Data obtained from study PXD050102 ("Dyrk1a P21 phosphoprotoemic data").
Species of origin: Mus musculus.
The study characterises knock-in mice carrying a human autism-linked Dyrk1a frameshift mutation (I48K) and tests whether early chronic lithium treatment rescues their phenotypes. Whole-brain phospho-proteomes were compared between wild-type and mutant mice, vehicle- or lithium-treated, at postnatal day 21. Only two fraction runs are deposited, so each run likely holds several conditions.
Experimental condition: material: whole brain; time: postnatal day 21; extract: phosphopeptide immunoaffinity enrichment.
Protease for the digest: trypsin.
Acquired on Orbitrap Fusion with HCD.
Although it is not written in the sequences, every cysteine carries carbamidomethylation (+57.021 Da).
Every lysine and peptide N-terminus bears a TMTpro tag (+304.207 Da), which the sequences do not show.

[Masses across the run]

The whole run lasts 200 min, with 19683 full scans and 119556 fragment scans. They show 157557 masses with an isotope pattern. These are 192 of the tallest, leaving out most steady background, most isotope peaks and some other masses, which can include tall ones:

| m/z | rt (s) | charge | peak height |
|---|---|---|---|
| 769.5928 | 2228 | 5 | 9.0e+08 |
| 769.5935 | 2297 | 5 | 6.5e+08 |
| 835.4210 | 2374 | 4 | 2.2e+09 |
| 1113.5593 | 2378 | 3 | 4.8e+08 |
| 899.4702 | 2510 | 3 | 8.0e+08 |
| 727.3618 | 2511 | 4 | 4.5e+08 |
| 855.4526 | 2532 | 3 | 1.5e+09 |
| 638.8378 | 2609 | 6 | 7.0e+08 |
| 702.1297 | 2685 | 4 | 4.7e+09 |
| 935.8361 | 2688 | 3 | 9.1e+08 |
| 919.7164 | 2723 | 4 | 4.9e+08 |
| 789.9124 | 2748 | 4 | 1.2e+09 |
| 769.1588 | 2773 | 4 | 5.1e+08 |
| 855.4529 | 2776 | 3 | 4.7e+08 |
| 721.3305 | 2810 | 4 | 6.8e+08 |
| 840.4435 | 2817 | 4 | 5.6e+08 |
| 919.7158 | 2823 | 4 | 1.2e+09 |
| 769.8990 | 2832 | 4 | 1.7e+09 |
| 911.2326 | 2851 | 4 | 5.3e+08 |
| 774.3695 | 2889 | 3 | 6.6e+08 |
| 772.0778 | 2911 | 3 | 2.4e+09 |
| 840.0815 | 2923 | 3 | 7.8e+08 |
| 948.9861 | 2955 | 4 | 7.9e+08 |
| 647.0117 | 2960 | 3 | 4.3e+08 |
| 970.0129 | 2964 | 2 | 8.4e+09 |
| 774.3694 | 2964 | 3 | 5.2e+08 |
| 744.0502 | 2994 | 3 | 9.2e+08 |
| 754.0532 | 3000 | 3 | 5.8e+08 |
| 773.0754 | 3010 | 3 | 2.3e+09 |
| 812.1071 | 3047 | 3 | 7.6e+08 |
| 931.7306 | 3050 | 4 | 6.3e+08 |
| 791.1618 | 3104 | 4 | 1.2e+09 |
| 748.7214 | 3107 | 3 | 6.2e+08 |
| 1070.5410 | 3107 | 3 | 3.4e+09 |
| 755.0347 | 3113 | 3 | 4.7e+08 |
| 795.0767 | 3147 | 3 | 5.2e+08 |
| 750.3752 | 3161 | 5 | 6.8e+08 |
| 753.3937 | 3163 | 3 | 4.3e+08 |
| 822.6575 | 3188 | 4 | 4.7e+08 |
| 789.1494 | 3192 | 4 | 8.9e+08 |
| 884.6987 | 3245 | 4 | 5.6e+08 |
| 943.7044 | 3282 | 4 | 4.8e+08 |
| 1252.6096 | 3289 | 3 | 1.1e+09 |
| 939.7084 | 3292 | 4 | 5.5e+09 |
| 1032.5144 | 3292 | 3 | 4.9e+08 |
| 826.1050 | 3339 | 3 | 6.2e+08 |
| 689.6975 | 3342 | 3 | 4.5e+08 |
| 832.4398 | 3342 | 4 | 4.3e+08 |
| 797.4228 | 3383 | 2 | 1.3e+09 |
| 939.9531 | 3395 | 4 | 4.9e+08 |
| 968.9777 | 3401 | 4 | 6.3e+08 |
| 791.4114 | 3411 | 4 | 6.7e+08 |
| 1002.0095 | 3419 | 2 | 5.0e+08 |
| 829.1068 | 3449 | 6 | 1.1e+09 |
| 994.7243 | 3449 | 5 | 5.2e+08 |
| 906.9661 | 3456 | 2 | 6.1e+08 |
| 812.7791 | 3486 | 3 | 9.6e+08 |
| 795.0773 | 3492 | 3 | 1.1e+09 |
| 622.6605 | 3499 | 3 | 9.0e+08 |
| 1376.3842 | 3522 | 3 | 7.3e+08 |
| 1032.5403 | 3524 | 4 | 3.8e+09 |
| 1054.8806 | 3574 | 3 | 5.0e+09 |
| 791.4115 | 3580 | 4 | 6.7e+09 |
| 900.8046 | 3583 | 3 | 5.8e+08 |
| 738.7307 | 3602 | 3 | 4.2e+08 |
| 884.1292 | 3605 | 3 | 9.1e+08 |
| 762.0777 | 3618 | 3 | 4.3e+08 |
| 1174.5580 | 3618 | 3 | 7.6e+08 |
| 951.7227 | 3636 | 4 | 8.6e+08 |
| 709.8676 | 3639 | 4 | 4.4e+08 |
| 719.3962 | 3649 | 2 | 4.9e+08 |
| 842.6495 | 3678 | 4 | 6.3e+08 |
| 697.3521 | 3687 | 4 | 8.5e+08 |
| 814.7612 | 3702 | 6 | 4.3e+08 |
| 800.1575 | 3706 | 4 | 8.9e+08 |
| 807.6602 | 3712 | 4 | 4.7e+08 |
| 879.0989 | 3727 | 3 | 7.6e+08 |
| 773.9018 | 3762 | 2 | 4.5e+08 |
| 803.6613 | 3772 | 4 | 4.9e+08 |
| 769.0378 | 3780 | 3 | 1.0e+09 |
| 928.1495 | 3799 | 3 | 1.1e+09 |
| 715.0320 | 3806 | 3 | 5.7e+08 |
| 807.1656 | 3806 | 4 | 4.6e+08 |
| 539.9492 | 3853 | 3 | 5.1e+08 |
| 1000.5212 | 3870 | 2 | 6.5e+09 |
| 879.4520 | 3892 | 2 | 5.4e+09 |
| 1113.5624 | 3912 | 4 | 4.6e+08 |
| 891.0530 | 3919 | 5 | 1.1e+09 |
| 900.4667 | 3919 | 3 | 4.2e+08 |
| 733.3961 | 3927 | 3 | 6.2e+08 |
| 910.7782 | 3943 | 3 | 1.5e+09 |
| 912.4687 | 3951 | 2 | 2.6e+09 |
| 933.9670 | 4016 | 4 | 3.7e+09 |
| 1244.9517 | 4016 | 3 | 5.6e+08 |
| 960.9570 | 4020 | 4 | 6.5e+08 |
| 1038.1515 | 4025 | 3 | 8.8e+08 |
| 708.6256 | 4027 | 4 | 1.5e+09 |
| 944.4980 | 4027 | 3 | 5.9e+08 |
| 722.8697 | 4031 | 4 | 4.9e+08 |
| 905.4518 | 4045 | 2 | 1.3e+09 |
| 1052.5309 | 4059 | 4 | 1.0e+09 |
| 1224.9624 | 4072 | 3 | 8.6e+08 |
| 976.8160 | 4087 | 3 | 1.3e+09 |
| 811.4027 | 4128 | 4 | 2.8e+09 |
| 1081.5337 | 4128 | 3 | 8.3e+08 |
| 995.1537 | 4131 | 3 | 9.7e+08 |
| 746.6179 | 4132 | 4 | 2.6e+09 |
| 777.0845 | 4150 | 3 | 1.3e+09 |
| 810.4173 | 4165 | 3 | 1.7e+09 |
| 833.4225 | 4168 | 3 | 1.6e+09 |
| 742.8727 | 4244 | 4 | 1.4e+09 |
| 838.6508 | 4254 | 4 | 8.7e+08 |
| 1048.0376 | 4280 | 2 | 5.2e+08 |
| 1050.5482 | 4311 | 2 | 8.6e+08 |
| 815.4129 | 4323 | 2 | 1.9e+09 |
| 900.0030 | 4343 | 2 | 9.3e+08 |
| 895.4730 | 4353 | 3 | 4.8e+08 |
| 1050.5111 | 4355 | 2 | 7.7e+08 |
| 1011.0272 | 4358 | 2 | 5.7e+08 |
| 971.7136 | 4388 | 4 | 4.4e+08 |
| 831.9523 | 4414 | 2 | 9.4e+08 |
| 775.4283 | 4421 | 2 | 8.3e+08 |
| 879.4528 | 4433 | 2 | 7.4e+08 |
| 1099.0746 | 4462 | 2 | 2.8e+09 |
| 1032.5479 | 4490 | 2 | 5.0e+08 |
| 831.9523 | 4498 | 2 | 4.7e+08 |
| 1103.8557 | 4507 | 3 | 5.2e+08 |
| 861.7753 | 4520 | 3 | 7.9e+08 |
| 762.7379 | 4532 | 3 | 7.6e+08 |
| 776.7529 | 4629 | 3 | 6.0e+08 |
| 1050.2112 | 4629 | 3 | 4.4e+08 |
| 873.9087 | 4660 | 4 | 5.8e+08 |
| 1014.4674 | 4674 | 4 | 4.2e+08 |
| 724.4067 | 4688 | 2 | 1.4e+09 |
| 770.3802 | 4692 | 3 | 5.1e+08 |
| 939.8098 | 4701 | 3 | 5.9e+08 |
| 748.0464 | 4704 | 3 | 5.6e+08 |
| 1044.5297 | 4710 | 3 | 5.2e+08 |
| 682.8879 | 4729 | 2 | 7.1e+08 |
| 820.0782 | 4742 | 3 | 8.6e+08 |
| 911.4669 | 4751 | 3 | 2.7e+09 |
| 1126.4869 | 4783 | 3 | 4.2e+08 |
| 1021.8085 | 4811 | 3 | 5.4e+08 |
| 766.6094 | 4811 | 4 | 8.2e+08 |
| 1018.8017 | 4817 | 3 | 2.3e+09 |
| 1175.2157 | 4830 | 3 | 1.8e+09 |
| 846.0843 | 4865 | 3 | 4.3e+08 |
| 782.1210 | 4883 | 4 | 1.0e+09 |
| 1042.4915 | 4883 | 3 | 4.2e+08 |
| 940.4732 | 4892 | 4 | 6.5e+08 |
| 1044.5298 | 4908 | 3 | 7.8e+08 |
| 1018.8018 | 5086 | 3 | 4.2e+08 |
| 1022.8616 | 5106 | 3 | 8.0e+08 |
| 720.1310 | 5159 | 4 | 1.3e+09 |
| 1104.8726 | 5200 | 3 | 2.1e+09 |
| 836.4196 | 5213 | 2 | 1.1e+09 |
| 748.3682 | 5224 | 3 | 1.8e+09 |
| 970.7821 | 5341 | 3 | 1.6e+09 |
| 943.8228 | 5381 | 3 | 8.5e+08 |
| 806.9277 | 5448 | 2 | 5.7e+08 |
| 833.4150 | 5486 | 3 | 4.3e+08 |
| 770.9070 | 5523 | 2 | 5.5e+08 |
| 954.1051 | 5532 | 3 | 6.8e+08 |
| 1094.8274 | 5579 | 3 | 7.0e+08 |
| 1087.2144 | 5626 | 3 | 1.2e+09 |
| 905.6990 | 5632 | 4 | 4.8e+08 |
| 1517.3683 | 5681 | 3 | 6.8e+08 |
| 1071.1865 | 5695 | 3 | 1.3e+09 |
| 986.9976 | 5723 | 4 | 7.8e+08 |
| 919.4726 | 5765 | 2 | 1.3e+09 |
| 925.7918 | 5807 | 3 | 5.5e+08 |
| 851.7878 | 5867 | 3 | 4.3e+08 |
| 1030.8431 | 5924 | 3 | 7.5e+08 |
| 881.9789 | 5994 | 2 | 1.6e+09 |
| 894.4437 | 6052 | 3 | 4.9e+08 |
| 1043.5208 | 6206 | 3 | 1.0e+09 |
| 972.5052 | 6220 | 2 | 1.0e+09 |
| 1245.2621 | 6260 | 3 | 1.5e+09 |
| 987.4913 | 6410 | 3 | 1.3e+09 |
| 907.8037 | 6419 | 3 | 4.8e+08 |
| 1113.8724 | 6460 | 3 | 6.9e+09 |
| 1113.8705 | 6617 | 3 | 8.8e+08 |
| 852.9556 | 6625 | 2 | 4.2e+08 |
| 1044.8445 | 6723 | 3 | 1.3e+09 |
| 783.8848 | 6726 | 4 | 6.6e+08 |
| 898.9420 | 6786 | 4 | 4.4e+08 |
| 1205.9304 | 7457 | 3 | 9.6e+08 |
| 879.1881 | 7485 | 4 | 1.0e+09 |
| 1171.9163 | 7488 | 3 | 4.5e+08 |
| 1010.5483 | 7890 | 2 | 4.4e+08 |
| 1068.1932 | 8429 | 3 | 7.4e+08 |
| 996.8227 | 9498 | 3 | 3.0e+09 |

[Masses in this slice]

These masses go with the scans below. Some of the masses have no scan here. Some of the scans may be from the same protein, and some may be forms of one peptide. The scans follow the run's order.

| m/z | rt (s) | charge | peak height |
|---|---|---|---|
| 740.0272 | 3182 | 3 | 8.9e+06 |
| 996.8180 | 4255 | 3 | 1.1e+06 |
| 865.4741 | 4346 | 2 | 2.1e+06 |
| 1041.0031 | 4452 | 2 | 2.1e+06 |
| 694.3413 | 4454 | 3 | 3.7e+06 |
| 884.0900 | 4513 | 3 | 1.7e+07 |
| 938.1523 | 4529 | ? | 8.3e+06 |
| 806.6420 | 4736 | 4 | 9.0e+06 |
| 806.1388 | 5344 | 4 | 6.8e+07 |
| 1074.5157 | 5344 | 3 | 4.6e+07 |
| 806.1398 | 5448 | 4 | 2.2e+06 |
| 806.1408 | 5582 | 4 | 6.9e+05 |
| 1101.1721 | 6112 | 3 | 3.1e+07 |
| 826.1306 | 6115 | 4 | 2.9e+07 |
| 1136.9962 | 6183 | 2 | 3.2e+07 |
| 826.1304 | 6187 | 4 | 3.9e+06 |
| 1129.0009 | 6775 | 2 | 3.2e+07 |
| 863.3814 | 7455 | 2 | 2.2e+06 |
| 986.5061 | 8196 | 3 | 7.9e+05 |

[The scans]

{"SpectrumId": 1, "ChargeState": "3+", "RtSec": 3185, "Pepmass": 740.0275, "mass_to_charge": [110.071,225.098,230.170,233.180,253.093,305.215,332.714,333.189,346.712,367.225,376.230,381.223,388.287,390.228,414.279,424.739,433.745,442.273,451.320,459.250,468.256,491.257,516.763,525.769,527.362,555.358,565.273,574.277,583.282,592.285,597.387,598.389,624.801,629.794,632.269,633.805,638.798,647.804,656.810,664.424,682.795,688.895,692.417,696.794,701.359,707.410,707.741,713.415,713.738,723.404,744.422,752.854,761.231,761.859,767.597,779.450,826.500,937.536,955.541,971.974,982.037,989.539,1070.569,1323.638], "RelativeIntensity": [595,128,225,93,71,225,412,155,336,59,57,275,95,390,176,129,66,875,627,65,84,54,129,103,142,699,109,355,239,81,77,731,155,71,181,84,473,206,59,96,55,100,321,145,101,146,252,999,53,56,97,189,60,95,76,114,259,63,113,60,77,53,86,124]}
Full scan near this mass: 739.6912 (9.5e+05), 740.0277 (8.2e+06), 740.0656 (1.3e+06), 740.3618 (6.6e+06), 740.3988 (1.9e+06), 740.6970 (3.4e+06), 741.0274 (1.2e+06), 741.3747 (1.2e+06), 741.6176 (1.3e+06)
Candidate peptides:
#1 HIHSS[+79.9663]SDDEIDFK [60%]
#2 HIHSSS[+79.9663]DDEIDFK [35%]
From: Protein phosphatase 6, regulatory subunit 3 (Ppp6r3, G5E8R4)
Marked peaks, taking the likeliest candidate: 713.415 [y3+]; 442.273 [b1+]; 598.389 [y2+]; 555.358 [b2+]; 451.320 [y1+]; 110.071 [Imm-H]; 390.228 [b4++]; 346.712 [b3++]; 692.417 [b3+]; 381.223 [b4-H2O++]; 826.500 [y4+]; 583.282 [b8-H3PO4++]; 305.215 [intact tag]; 647.804 [b9-H3PO4++]; 632.269 [b8++]; 414.279 [a1+]; 696.794 [b9++]; 527.362 [a2+]; 424.739 [b5-H3PO4++]; 225.098 [internal HS]; 779.450 [b4+]; 955.541 [y5+]; 525.769 [b7-H3PO4++]; 664.424 [a3+]; 761.859 [b11-H3PO4++]; 1070.569 [y6+]; 468.256 [b6-H3PO4++]; 937.536 [y5-H2O+]

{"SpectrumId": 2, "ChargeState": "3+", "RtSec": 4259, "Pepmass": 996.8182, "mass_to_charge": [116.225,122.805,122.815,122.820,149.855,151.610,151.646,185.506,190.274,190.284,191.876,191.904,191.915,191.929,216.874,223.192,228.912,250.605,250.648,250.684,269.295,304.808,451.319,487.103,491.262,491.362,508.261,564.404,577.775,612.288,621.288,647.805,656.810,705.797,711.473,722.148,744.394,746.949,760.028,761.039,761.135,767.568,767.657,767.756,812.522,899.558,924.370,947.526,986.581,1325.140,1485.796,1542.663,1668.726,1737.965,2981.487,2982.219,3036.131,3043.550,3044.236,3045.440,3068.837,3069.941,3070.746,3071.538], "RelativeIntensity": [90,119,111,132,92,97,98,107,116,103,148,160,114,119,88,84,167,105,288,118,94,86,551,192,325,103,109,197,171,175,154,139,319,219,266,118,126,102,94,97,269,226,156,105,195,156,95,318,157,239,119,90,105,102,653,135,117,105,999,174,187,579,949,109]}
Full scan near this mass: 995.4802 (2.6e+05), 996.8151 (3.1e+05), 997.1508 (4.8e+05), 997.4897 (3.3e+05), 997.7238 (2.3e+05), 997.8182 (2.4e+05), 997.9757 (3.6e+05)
Candidate peptides:
#1 HSSQTS[+79.9663]EESAIETGSSSSTFIK [20%]
#2 HSSQTSEES[+79.9663]AIETGSSSSTFIK [15%]
#3 HSSQTSEESAIETGSS[+79.9663]SSTFIK [15%]
#4 HSSQTSEESAIETGS[+79.9663]SSSTFIK [15%]
From: Platelet-derived growth factor receptor alpha (Pdgfra, P26618), if the peptide is right
Marked peaks, taking the likeliest candidate: 451.319 [y1+]; 711.473 [y3+]; 705.797 [b10-H2O++]; 564.404 [y2+]; 812.522 [y4+]; 986.581 [y6+]; 899.558 [y5+]; 744.394 [b4+]

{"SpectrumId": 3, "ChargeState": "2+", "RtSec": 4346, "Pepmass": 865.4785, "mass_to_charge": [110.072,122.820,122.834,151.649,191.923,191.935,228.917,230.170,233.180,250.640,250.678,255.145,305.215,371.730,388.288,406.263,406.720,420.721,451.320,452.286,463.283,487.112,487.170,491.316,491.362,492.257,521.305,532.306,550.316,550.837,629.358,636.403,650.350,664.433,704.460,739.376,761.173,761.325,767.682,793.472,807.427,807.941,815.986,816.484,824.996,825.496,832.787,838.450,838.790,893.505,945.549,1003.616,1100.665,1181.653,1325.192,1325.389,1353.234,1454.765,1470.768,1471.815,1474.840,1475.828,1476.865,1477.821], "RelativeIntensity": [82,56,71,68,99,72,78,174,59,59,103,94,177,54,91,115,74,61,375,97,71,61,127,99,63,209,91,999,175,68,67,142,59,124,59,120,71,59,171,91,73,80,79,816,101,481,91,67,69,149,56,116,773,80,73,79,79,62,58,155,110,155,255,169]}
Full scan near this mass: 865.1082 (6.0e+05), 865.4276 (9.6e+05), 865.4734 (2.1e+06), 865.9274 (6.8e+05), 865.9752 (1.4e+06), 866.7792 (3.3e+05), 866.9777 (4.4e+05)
Candidate peptides:
#1 TGS[+79.9663]PPLENVK [99%]
From: (E2-independent) E3 ubiquitin-conjugating enzyme FATS (D7Ertd443e, D2J0Y4)
Marked peaks: 532.306 [b3-H3PO4+]; 816.484 [precursor-H3PO4++]; 1100.665 [y7+]; 451.320 [y1+]; 305.215 [intact tag]; 664.433 [y3+]; 1003.616 [y6+]; 406.263 [b1+]; 793.472 [y4+]; 1181.653 [b9-H3PO4+]; 463.283 [b2+]; 550.837 [y7++]; 629.358 [b4-H3PO4+]; 650.350 [internal PPLENV]

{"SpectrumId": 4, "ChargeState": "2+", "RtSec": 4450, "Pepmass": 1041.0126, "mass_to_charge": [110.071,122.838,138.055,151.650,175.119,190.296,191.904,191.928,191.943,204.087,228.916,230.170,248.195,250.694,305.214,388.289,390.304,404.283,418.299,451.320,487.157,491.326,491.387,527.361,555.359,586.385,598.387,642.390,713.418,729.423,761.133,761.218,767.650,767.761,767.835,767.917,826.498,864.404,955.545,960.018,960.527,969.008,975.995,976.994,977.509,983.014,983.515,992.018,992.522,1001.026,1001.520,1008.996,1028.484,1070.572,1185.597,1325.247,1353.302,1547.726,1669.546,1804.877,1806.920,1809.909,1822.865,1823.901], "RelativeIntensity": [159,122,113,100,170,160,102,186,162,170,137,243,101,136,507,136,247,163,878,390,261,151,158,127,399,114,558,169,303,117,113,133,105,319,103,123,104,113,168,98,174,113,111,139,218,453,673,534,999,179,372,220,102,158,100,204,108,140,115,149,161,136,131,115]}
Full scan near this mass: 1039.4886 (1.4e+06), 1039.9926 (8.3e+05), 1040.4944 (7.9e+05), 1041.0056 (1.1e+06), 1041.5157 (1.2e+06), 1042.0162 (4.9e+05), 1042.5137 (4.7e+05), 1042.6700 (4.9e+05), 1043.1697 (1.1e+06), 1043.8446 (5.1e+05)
Candidate peptides:
#1 IHSSS[+79.9663]DDEIDFK [95%]
From: Protein phosphatase 6, regulatory subunit 3 (Ppp6r3, G5E8R4)
Marked peaks: 992.522 [precursor-H3PO4++ iso1]; 418.299 [b1+]; 598.387 [y2+]; 992.018 [precursor-H3PO4++]; 305.214 [intact tag]; 555.359 [b2+]; 451.320 [y1+]; 713.418 [y3+]; 390.304 [a1+]; 642.390 [b3+]; 955.545 [y5+]; 110.071 [Imm-H]; 1070.572 [y6+]; 527.361 [a2+]; 729.423 [b4+]; 826.498 [y4+]; 1185.597 [y7+]

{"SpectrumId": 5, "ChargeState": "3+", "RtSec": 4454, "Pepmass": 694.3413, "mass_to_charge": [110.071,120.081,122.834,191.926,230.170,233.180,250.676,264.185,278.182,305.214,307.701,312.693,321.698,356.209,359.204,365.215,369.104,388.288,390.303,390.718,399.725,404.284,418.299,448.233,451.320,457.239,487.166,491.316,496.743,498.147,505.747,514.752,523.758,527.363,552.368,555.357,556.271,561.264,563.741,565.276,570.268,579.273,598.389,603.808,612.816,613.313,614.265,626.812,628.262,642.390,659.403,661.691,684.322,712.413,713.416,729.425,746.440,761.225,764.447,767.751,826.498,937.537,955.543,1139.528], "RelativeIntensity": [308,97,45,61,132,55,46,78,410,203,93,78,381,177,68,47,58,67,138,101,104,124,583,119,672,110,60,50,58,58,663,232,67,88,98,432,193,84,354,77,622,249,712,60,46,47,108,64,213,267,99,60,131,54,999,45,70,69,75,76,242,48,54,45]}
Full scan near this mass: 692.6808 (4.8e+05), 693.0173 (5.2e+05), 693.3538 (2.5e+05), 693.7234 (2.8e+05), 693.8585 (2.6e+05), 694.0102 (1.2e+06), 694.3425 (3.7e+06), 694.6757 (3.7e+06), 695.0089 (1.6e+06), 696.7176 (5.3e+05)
The same neutral mass as scan 4, at another charge and at about the same time. Shared peaks include that scan's b2+, b3+, b4+, y1+, y2+, y3+, y4+ and y5+.
Candidate peptides:
#1 IHSSS[+79.9663]DDEIDFK [65%]
#2 IHSS[+79.9663]SDDEIDFK [30%]
From: Protein phosphatase 6, regulatory subunit 3 (Ppp6r3, G5E8R4)
Marked peaks, taking the likeliest candidate: 713.416 [y3+]; 598.389 [y2+]; 451.320 [y1+]; 418.299 [b1+]; 555.357 [b2+]; 278.182 [b2++]; 321.698 [b3++]; 563.741 [b7++]; 110.071 [Imm-H]; 642.390 [b3+]; 579.273 [b8-H3PO4++]; 826.498 [y4+]; 514.752 [b7-H3PO4++]; 628.262 [b8++]; 305.214 [intact tag]; 356.209 [b4-H2O++]; 390.303 [a1+]; 457.239 [b6-H3PO4++]; 399.725 [b5-H3PO4++]; 120.081 [Imm-F]; 527.363 [a2+]; 312.693 [b3-H2O++]; 955.543 [y5+]; 937.537 [y5-H2O+]; 365.215 [b4++]; 729.425 [b4+]

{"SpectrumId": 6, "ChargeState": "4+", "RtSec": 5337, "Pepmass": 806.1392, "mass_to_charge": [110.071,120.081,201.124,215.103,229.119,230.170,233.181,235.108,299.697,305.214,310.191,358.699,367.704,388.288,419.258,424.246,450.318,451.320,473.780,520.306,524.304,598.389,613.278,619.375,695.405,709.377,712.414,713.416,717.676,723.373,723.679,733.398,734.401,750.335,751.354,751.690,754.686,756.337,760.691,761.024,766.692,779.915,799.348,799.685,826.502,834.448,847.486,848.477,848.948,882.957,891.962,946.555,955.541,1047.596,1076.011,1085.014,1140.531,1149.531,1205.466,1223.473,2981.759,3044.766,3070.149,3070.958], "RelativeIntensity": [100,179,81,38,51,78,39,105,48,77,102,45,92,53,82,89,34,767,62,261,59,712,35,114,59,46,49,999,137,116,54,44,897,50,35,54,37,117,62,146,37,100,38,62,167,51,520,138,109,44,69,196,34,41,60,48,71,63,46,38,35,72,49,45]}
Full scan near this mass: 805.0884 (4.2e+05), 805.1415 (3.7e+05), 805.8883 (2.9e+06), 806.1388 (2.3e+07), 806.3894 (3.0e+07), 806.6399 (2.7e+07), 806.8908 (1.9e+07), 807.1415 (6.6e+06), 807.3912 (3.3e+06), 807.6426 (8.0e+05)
Candidate peptides:
#1 NTVDLVTTCHIHSSS[+79.9663]DDEIDFK [40%]
#2 NTVDLVTTCHIHSS[+79.9663]SDDEIDFK [30%]
#3 NTVDLVTTCHIHS[+79.9663]SSDDEIDFK [25%]
From: Protein phosphatase 6, regulatory subunit 3 (Ppp6r3, G5E8R4)
Marked peaks, taking the likeliest candidate: 713.416 [y3+]; 734.401 [b4+]; 451.320 [y1+]; 598.389 [y2+]; 847.486 [b5+]; 520.306 [b2+]; 946.555 [b6+]; 120.081 [Imm-F]; 826.502 [y4+]; 756.337 [b17+++]; 723.373 [b10++]; 619.375 [b3+]; 779.915 [b11++]; 110.071 [Imm-H]; 419.258 [b1+]; 201.124 [internal TV]; 305.214 [intact tag]; 891.962 [b13++]; 1149.531 [b18-H3PO4++]; 799.685 [b18+++ iso1]; 695.405 [y3-H2O+]; 229.119 [internal DL]; 1085.014 [b17-H3PO4++]; 299.697 [y2++]; 882.957 [b13-H2O++]; 1047.596 [b7+]; 799.348 [b18+++]; 215.103 [internal VD]; 955.541 [y5+]

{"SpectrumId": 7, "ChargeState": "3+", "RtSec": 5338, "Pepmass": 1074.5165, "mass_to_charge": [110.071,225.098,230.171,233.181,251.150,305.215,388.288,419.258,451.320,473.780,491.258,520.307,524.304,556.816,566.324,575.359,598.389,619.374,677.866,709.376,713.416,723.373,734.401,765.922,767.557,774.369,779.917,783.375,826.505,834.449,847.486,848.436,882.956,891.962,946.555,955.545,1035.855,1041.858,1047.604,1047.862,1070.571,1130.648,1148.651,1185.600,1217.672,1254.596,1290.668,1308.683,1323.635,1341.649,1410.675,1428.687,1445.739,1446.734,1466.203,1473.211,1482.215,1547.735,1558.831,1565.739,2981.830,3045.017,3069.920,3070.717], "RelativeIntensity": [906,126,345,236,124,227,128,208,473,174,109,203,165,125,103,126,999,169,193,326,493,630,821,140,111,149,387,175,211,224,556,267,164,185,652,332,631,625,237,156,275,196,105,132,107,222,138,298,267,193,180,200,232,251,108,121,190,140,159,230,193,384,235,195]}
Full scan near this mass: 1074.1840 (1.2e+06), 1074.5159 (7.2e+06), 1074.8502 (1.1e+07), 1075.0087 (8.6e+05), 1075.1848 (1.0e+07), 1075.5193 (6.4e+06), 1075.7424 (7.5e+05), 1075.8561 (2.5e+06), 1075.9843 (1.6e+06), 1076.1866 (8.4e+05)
Against scan 4, the neutral mass is about 1140.52 Da heavier. Shared peaks include that scan's y1+, y2+, y3+, y4+, y5+, y6+ and y7+. Shifted by that mass: that scan's b1+ to 1558.831 (b11+ here).
Candidate peptides:
#1 NTVDLVTTCHIHSSS[+79.9663]DDEIDFK [75%]
#2 NTVDLVTTCHIHSS[+79.9663]SDDEIDFK [20%]
From: Protein phosphatase 6, regulatory subunit 3 (Ppp6r3, G5E8R4)
Marked peaks, taking the likeliest candidate: 598.389 [y2+]; 110.071 [Imm-H]; 734.401 [b4+]; 946.555 [b6+]; 723.373 [b10++]; 1041.858 [precursor-H3PO4+++]; 847.486 [b5+]; 713.416 [y3+]; 451.320 [y1+]; 779.917 [b11++]; 955.545 [y5+]; 1308.683 [b9+]; 1070.571 [y6+]; 1446.734 [b10+ iso1]; 1047.604 [b7+]; 1445.739 [b10+]; 1565.739 [y11-H3PO4+]; 305.215 [intact tag]; 826.505 [y4+]; 419.258 [b1+]; 520.307 [b2+]; 1130.648 [b8-H2O+]; 1341.649 [y9-H3PO4+]; 891.962 [b13++]; 783.375 [y11-H3PO4++]; 619.374 [b3+]; 882.956 [b13-H2O++]; 1558.831 [b11+]; 1290.668 [b9-H2O+]; 1185.600 [y7+]; 225.098 [internal HS]; 251.150 [internal HI]; 1148.651 [b8+]

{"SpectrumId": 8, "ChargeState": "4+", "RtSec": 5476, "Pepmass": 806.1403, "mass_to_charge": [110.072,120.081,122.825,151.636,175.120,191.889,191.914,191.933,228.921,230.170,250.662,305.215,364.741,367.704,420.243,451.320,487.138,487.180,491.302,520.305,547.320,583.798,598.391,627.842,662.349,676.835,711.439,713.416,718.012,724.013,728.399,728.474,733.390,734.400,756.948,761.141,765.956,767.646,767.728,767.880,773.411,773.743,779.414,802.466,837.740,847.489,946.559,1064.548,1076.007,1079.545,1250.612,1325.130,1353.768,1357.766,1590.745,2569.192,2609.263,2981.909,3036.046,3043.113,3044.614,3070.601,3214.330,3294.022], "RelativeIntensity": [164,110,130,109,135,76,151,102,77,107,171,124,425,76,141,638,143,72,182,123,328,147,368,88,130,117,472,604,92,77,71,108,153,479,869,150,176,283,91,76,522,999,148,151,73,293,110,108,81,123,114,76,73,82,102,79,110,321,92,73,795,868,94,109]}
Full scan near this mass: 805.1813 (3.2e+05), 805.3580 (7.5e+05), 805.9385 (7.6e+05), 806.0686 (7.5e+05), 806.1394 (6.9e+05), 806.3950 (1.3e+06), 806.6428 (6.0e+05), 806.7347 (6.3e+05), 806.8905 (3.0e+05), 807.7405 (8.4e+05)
Candidate peptides:
#1 NTVDLVT[+79.9663]TCHIHSSSDDEIDFK [25%]
#2 NTVDLVTT[+79.9663]CHIHSSSDDEIDFK [20%]
#3 NTVDLVTTCHIHS[+79.9663]SSDDEIDFK [20%]
#4 NTVDLVTTCHIHSS[+79.9663]SDDEIDFK [15%]
From: Protein phosphatase 6, regulatory subunit 3 (Ppp6r3, G5E8R4), if the peptide is right
Marked peaks, taking the likeliest candidate: 451.320 [y1+]; 713.416 [y3+]; 734.400 [b4+]; 598.391 [y2+]; 847.489 [b5+]; 110.072 [Imm-H]; 305.215 [intact tag]; 520.305 [b2+]; 946.559 [b6+]; 120.081 [Imm-F]

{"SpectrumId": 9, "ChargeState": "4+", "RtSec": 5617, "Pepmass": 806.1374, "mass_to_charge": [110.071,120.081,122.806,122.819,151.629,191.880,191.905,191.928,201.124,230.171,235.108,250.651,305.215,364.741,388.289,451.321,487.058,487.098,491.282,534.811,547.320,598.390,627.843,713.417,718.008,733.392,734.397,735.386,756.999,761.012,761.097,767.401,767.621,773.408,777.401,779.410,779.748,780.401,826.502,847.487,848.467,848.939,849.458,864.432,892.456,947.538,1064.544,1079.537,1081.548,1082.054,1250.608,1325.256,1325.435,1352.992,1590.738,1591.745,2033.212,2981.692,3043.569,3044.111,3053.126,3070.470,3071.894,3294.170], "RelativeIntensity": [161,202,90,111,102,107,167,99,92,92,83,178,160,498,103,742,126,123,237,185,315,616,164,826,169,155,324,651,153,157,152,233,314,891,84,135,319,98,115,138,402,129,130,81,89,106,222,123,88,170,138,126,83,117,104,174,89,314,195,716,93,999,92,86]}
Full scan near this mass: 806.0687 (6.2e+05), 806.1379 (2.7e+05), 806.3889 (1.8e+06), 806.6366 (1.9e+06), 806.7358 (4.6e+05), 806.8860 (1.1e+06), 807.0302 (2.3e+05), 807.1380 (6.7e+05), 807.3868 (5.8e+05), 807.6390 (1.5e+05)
Candidate peptides:
#1 NTVDLVT[+79.9663]TCHIHSSSDDEIDFK [30%]
#2 NTVDLVTT[+79.9663]CHIHSSSDDEIDFK [15%]
#3 NTVDLVTTCHIHS[+79.9663]SSDDEIDFK [15%]
#4 NTVDLVTTCHIHSS[+79.9663]SDDEIDFK [10%]
From: Protein phosphatase 6, regulatory subunit 3 (Ppp6r3, G5E8R4), if the peptide is right
Marked peaks, taking the likeliest candidate: 713.417 [y3+]; 451.321 [y1+]; 598.390 [y2+]; 734.397 [b4+]; 120.081 [Imm-F]; 110.071 [Imm-H]; 305.215 [intact tag]; 847.487 [b5+]; 826.502 [y4+]

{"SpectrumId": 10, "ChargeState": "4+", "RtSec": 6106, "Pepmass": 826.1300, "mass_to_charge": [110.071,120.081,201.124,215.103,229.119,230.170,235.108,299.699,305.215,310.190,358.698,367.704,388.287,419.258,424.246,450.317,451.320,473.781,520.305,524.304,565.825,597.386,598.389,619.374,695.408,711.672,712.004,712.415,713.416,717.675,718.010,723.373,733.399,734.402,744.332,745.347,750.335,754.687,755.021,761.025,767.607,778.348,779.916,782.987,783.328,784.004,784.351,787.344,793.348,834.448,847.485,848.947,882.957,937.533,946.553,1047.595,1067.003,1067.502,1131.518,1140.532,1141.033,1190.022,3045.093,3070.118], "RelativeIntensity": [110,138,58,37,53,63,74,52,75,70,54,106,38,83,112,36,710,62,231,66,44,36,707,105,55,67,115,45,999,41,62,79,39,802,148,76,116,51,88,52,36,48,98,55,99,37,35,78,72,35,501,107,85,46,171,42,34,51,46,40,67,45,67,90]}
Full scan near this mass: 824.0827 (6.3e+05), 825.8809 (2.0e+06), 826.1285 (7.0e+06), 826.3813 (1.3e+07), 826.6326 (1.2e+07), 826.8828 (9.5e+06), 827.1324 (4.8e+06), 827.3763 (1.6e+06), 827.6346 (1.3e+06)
Candidate peptides:
#1 NTVDLVTTCHIHS[+79.9663]SS[+79.9663]DDEIDFK [45%]
#2 NTVDLVTTCHIHS[+79.9663]S[+79.9663]SDDEIDFK [45%]
#3 NTVDLVTTCHIHSS[+79.9663]S[+79.9663]DDEIDFK [5%]
From: Protein phosphatase 6, regulatory subunit 3 (Ppp6r3, G5E8R4)
Marked peaks, taking the likeliest candidate: 713.416 [y3+]; 734.402 [b4+]; 451.320 [y1+]; 598.389 [y2+]; 847.485 [b5+]; 520.305 [b2+]; 946.553 [b6+]; 120.081 [Imm-F]; 110.071 [Imm-H]; 619.374 [b3+]; 783.328 [b17+++ iso1]; 779.916 [b11++]; 882.957 [b13-H3PO4++]; 419.258 [b1+]; 723.373 [b10++]; 305.215 [intact tag]; 201.124 [internal TV]; 782.987 [b17+++]; 695.408 [y3-H2O+]; 229.119 [internal DL]; 299.699 [y2++]; 937.533 [y5-H2O+]; 1047.595 [b7+]; 215.103 [internal VD]

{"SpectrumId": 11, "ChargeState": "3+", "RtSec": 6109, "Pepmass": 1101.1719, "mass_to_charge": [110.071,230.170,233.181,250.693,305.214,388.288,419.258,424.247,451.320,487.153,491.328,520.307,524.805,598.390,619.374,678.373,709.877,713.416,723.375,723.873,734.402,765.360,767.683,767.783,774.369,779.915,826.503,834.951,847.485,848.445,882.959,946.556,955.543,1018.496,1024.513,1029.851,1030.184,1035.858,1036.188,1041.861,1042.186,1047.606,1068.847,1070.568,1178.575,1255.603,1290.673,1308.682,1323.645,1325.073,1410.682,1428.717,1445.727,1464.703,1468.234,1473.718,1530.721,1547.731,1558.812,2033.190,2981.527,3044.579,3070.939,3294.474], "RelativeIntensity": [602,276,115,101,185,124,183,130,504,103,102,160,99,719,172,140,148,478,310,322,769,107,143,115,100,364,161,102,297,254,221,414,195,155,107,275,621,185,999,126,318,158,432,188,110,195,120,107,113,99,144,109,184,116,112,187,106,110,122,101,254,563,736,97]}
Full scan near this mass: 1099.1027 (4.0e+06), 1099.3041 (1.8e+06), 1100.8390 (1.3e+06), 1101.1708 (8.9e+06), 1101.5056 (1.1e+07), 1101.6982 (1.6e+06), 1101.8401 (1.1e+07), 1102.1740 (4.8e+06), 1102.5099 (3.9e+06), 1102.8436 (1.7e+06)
Candidate peptides:
#1 NTVDLVTTCHIHS[+79.9663]S[+79.9663]SDDEIDFK [50%]
#2 NTVDLVTTCHIHS[+79.9663]SS[+79.9663]DDEIDFK [45%]
#3 NTVDLVTTCHIHSS[+79.9663]S[+79.9663]DDEIDFK [5%]
From: Protein phosphatase 6, regulatory subunit 3 (Ppp6r3, G5E8R4)
Marked peaks, taking the likeliest candidate: 734.402 [b4+]; 598.390 [y2+]; 110.071 [Imm-H]; 451.320 [y1+]; 713.416 [y3+]; 946.556 [b6+]; 779.915 [b11++]; 723.873 [b10++ iso1]; 723.375 [b10++]; 847.485 [b5+]; 848.445 [b12++]; 882.959 [b13-H3PO4++]; 955.543 [y5+]; 1255.603 [y8-NH3+]; 1070.568 [y6+]; 305.214 [intact tag]; 1445.727 [b10+]; 419.258 [b1+]; 619.374 [b3+]; 826.503 [y4+]; 520.307 [b2+]; 1047.606 [b7+]; 1558.812 [b11+]; 1290.673 [b9-H2O+]; 1428.717 [b10-NH3+]; 1308.682 [b9+]

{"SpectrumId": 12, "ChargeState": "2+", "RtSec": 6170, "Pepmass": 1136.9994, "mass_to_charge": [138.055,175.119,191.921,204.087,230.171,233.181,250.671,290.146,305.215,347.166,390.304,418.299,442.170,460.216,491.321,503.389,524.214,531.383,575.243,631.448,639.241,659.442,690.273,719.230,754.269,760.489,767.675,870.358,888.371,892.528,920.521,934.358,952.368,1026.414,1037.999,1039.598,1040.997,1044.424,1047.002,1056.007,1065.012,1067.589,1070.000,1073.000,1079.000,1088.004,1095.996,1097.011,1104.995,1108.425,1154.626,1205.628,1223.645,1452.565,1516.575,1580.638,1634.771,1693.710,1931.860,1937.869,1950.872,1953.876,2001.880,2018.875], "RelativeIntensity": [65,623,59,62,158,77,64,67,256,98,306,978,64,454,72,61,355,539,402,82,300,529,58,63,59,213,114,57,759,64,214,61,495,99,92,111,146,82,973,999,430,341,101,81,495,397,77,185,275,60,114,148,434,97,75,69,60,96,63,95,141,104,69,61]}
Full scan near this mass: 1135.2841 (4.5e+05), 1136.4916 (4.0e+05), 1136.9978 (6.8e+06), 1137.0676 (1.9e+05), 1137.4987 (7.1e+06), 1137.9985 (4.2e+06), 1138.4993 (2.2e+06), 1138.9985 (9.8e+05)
Candidate peptides:
#1 LLQTCFSS[+79.9663]PTDDSM[+15.9949]DR [95%]
From: Hsp70-binding protein 1 (Hspbp1, Q99P31)
Marked peaks: 418.299 [b1+]; 888.371 [y8-CH4SO+]; 175.119 [y1+]; 531.383 [b2+]; 659.442 [b3+]; 952.368 [y8+]; 460.216 [y4-CH4SO+]; 1223.645 [b8-H3PO4+]; 575.243 [y5-CH4SO+]; 1088.004 [precursor-H3PO4++]; 524.214 [y4+]; 1067.589 [b6+]; 390.304 [a1+]; 639.241 [y5+]; 1104.995 [precursor-CH4SO++]; 305.215 [intact tag]; 920.521 [b5+]; 760.489 [b4+]; 1154.626 [b7+]; 1039.598 [a6+]; 631.448 [a3+]; 1516.575 [y13-H3PO4+]; 290.146 [y2+]; 892.528 [a5+]; 934.358 [y8-H2O+]; 503.389 [a2+]; 1108.425 [y10-H3PO4+]; 754.269 [y6+]; 690.273 [y6-CH4SO+]

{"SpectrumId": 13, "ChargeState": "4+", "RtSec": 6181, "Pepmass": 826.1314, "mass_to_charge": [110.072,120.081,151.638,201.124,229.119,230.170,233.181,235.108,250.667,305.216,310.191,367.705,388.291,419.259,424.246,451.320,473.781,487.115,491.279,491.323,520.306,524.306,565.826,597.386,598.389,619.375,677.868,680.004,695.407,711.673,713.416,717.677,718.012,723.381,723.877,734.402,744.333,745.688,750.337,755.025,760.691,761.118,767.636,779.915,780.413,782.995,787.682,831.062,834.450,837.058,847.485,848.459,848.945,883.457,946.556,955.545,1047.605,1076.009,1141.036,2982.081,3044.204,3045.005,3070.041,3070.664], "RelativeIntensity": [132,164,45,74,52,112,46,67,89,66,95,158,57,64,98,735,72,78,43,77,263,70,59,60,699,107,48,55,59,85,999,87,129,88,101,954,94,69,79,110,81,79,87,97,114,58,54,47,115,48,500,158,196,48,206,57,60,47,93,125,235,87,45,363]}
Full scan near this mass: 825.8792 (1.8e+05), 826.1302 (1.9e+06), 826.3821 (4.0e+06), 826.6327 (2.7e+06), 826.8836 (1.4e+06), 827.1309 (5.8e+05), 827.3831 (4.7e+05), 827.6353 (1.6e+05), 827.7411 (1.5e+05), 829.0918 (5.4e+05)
Candidate peptides:
#1 NTVDLVTTCHIHSS[+79.9663]S[+79.9663]DDEIDFK [40%]
#2 NTVDLVTTCHIHS[+79.9663]SS[+79.9663]DDEIDFK [30%]
#3 NTVDLVTTCHIHS[+79.9663]S[+79.9663]SDDEIDFK [25%]
From: Protein phosphatase 6, regulatory subunit 3 (Ppp6r3, G5E8R4)
Marked peaks, taking the likeliest candidate: 713.416 [y3+]; 734.402 [b4+]; 451.320 [y1+]; 598.389 [y2+]; 847.485 [b5+]; 520.306 [b2+]; 946.556 [b6+]; 120.081 [Imm-F]; 110.072 [Imm-H]; 780.413 [b11++ iso1]; 619.375 [b3+]; 723.877 [b10++ iso1]; 779.915 [b11++]; 723.381 [b10++]; 201.124 [internal TV]; 305.216 [intact tag]; 419.259 [b1+]; 1047.605 [b7+]; 695.407 [y3-H2O+]; 782.995 [b17+++]; 955.545 [y5+]; 229.119 [internal DL]

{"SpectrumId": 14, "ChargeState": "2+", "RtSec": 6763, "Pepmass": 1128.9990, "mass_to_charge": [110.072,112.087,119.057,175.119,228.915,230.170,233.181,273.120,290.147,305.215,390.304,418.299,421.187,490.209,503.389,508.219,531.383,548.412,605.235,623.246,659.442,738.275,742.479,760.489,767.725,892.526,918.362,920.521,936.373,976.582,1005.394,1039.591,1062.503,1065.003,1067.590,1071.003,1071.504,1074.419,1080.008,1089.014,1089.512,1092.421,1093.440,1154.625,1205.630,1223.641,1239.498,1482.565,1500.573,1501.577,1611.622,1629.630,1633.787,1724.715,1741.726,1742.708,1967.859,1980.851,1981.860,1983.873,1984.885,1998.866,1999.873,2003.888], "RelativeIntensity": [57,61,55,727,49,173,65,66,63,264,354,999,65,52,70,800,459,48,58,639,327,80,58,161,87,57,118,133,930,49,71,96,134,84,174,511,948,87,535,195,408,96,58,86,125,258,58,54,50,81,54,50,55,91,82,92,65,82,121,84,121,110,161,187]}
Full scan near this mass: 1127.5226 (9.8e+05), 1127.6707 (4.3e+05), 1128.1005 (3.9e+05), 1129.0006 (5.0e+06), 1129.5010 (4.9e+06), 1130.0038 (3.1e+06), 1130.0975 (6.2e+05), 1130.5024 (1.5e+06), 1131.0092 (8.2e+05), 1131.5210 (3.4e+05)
Relative to scan 12, this peptide measures about 16.00 Da lighter. The peaks in common include that scan's b2+, b3+, b4+, b5+, b6+, b7+, y1+ and y2+. Moved by the same mass: that scan's y4+ to 508.219, y5+ to 623.246, y6+ to 738.275, y8+ to 936.373.
Candidate peptides:
#1 LLQTCFSS[+79.9663]PTDDSMDR [99%]
From: Hsp70-binding protein 1 (Hspbp1, Q99P31)
Marked peaks: 418.299 [b1+]; 936.373 [y8+]; 508.219 [y4+]; 175.119 [y1+]; 623.246 [y5+]; 1080.008 [precursor-H3PO4++]; 531.383 [b2+]; 390.304 [a1+]; 659.442 [b3+]; 305.215 [intact tag]; 1223.641 [b8-H3PO4+]; 1067.590 [b6+]; 760.489 [b4+]; 920.521 [b5+]; 1984.885 [b15-H3PO4+]; 918.362 [y8-H2O+]; 1039.591 [a6+]; 1092.421 [y10-H3PO4+]; 1154.625 [b7+]; 1741.726 [y15-H3PO4+]; 1501.577 [y13-H3PO4+ iso1]; 738.275 [y6+]; 1005.394 [y9-H3PO4+]; 503.389 [a2+]; 273.120 [y2-NH3+]; 421.187 [y3+]; 1967.859 [b14+]; 290.147 [y2+]; 112.087 [Imm-R-NH3]; 605.235 [y5-H2O+]; 742.479 [b4-H2O+]; 1239.498 [y11-H3PO4+]; 892.526 [a5+]; 490.209 [y4-H2O+]; 1500.573 [y13-H3PO4+]

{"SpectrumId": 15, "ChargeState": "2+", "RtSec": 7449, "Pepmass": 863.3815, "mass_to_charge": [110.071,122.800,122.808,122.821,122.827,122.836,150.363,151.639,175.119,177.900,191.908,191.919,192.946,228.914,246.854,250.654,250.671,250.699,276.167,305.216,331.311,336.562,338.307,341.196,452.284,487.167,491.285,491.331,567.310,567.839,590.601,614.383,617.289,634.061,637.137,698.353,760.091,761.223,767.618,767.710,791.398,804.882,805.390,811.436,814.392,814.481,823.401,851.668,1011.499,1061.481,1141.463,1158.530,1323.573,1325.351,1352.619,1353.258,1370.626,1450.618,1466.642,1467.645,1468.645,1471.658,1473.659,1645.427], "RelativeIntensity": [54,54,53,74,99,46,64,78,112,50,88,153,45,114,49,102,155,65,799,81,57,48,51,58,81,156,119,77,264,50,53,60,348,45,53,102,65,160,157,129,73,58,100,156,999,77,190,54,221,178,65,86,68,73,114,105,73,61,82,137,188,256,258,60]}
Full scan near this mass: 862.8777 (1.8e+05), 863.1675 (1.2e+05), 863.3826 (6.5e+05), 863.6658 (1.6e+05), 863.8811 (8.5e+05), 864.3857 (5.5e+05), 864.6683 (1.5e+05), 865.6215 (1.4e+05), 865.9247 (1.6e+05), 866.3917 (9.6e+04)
Candidate peptides:
#1 FDMLMS[+79.9663]PEDTR [99%]
From: Leucine-rich repeat-containing protein 20 (Lrrc20, Q8CI70)
Marked peaks: 814.392 [precursor-H3PO4++]; 276.167 [y2+]; 617.289 [y5+]; 567.310 [b2+]; 1011.499 [b6-H3PO4+]; 1061.481 [y9-H3PO4+]; 811.436 [b4+]; 1352.619 [b9-H3PO4+]; 175.119 [y1+]; 698.353 [b3+]; 305.216 [intact tag]; 452.284 [b1+]

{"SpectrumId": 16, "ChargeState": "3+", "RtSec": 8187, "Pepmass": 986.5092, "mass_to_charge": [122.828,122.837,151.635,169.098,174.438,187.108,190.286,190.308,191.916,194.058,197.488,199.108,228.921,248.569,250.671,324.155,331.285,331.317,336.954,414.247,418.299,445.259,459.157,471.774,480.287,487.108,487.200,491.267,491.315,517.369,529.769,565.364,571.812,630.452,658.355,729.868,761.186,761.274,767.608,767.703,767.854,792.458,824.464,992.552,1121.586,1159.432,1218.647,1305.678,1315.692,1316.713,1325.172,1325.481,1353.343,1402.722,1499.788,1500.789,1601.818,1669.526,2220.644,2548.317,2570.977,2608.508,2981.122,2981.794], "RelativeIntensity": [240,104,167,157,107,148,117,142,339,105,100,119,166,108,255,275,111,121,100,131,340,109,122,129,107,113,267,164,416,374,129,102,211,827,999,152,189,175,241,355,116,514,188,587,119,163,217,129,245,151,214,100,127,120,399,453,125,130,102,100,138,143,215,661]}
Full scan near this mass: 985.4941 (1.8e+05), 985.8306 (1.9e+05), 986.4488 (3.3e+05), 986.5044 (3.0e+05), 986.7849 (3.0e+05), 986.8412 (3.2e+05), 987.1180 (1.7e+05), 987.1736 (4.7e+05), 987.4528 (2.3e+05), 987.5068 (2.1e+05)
Candidate peptides:
#1 LFGTS[+79.9663]PAAEVTPSPPEPAPALEAPAR [65%]
#2 LFGT[+79.9663]SPAAEVTPSPPEPAPALEAPAR [20%]
From: Rab-like protein 6 (Rabl6, Q5U3K5)
Marked peaks, taking the likeliest candidate: 658.355 [y13++]; 992.552 [y10+]; 792.458 [b5-H3PO4+]; 1500.789 [y15+ iso1]; 1499.788 [y15+]; 418.299 [b1+]; 324.155 [internal PPE]; 1315.692 [y13+]; 1218.647 [y12+]; 824.464 [y8+]; 414.247 [y4+]; 1402.722 [y14+]; 1121.586 [y11+]; 565.364 [b2+]

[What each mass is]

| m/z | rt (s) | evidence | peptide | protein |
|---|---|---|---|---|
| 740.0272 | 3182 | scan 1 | HIHSS[+79.9663]SDDEIDFK (site uncertain) | Ppp6r3 |
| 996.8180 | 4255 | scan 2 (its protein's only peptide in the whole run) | HSSQTS[+79.9663]EESAIETGSSSSTFIK (only a guess) | Pdgfra, if the peptide is right (rests on one peptide) |
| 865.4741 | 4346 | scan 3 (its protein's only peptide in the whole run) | TGS[+79.9663]PPLENVK | D7Ertd443e (rests on one peptide) |
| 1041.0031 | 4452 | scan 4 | IHSSS[+79.9663]DDEIDFK | Ppp6r3 |
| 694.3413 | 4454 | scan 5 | IHSSS[+79.9663]DDEIDFK (site uncertain) | Ppp6r3 |
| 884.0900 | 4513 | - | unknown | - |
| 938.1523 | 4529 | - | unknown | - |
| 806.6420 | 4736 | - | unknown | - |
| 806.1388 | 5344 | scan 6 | NTVDLVTTCHIHSSS[+79.9663]DDEIDFK (site uncertain) | Ppp6r3 |
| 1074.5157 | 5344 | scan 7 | NTVDLVTTCHIHSSS[+79.9663]DDEIDFK (site uncertain) | Ppp6r3 |
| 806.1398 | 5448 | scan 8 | NTVDLVT[+79.9663]TCHIHSSSDDEIDFK (only a guess) | Ppp6r3, if the peptide is right |
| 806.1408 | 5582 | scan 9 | NTVDLVT[+79.9663]TCHIHSSSDDEIDFK (only a guess) | Ppp6r3, if the peptide is right |
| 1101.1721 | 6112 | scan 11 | NTVDLVTTCHIHS[+79.9663]S[+79.9663]SDDEIDFK (site uncertain) | Ppp6r3 |
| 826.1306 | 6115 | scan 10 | NTVDLVTTCHIHS[+79.9663]SS[+79.9663]DDEIDFK (site uncertain) | Ppp6r3 |
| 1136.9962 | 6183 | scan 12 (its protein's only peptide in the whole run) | LLQTCFSS[+79.9663]PTDDSM[+15.9949]DR | Hspbp1 (rests on one peptide) |
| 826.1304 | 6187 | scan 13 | NTVDLVTTCHIHSS[+79.9663]S[+79.9663]DDEIDFK (site uncertain) | Ppp6r3 |
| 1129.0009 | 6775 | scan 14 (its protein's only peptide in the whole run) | LLQTCFSS[+79.9663]PTDDSMDR | Hspbp1 (rests on one peptide) |
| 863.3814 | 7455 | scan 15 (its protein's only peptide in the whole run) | FDMLMS[+79.9663]PEDTR | Lrrc20 (rests on one peptide) |
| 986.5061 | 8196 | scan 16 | LFGTS[+79.9663]PAAEVTPSPPEPAPALEAPAR (site uncertain) | Rabl6 |

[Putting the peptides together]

- Scans 1, 4, 5, 6, 7, 10, 11 and 13: 3 peptides of Protein phosphatase 6, regulatory subunit 3 (Ppp6r3, G5E8R4). These scans cover residues 511-532 of its 873 residues. Scans 8 and 9 may belong here too.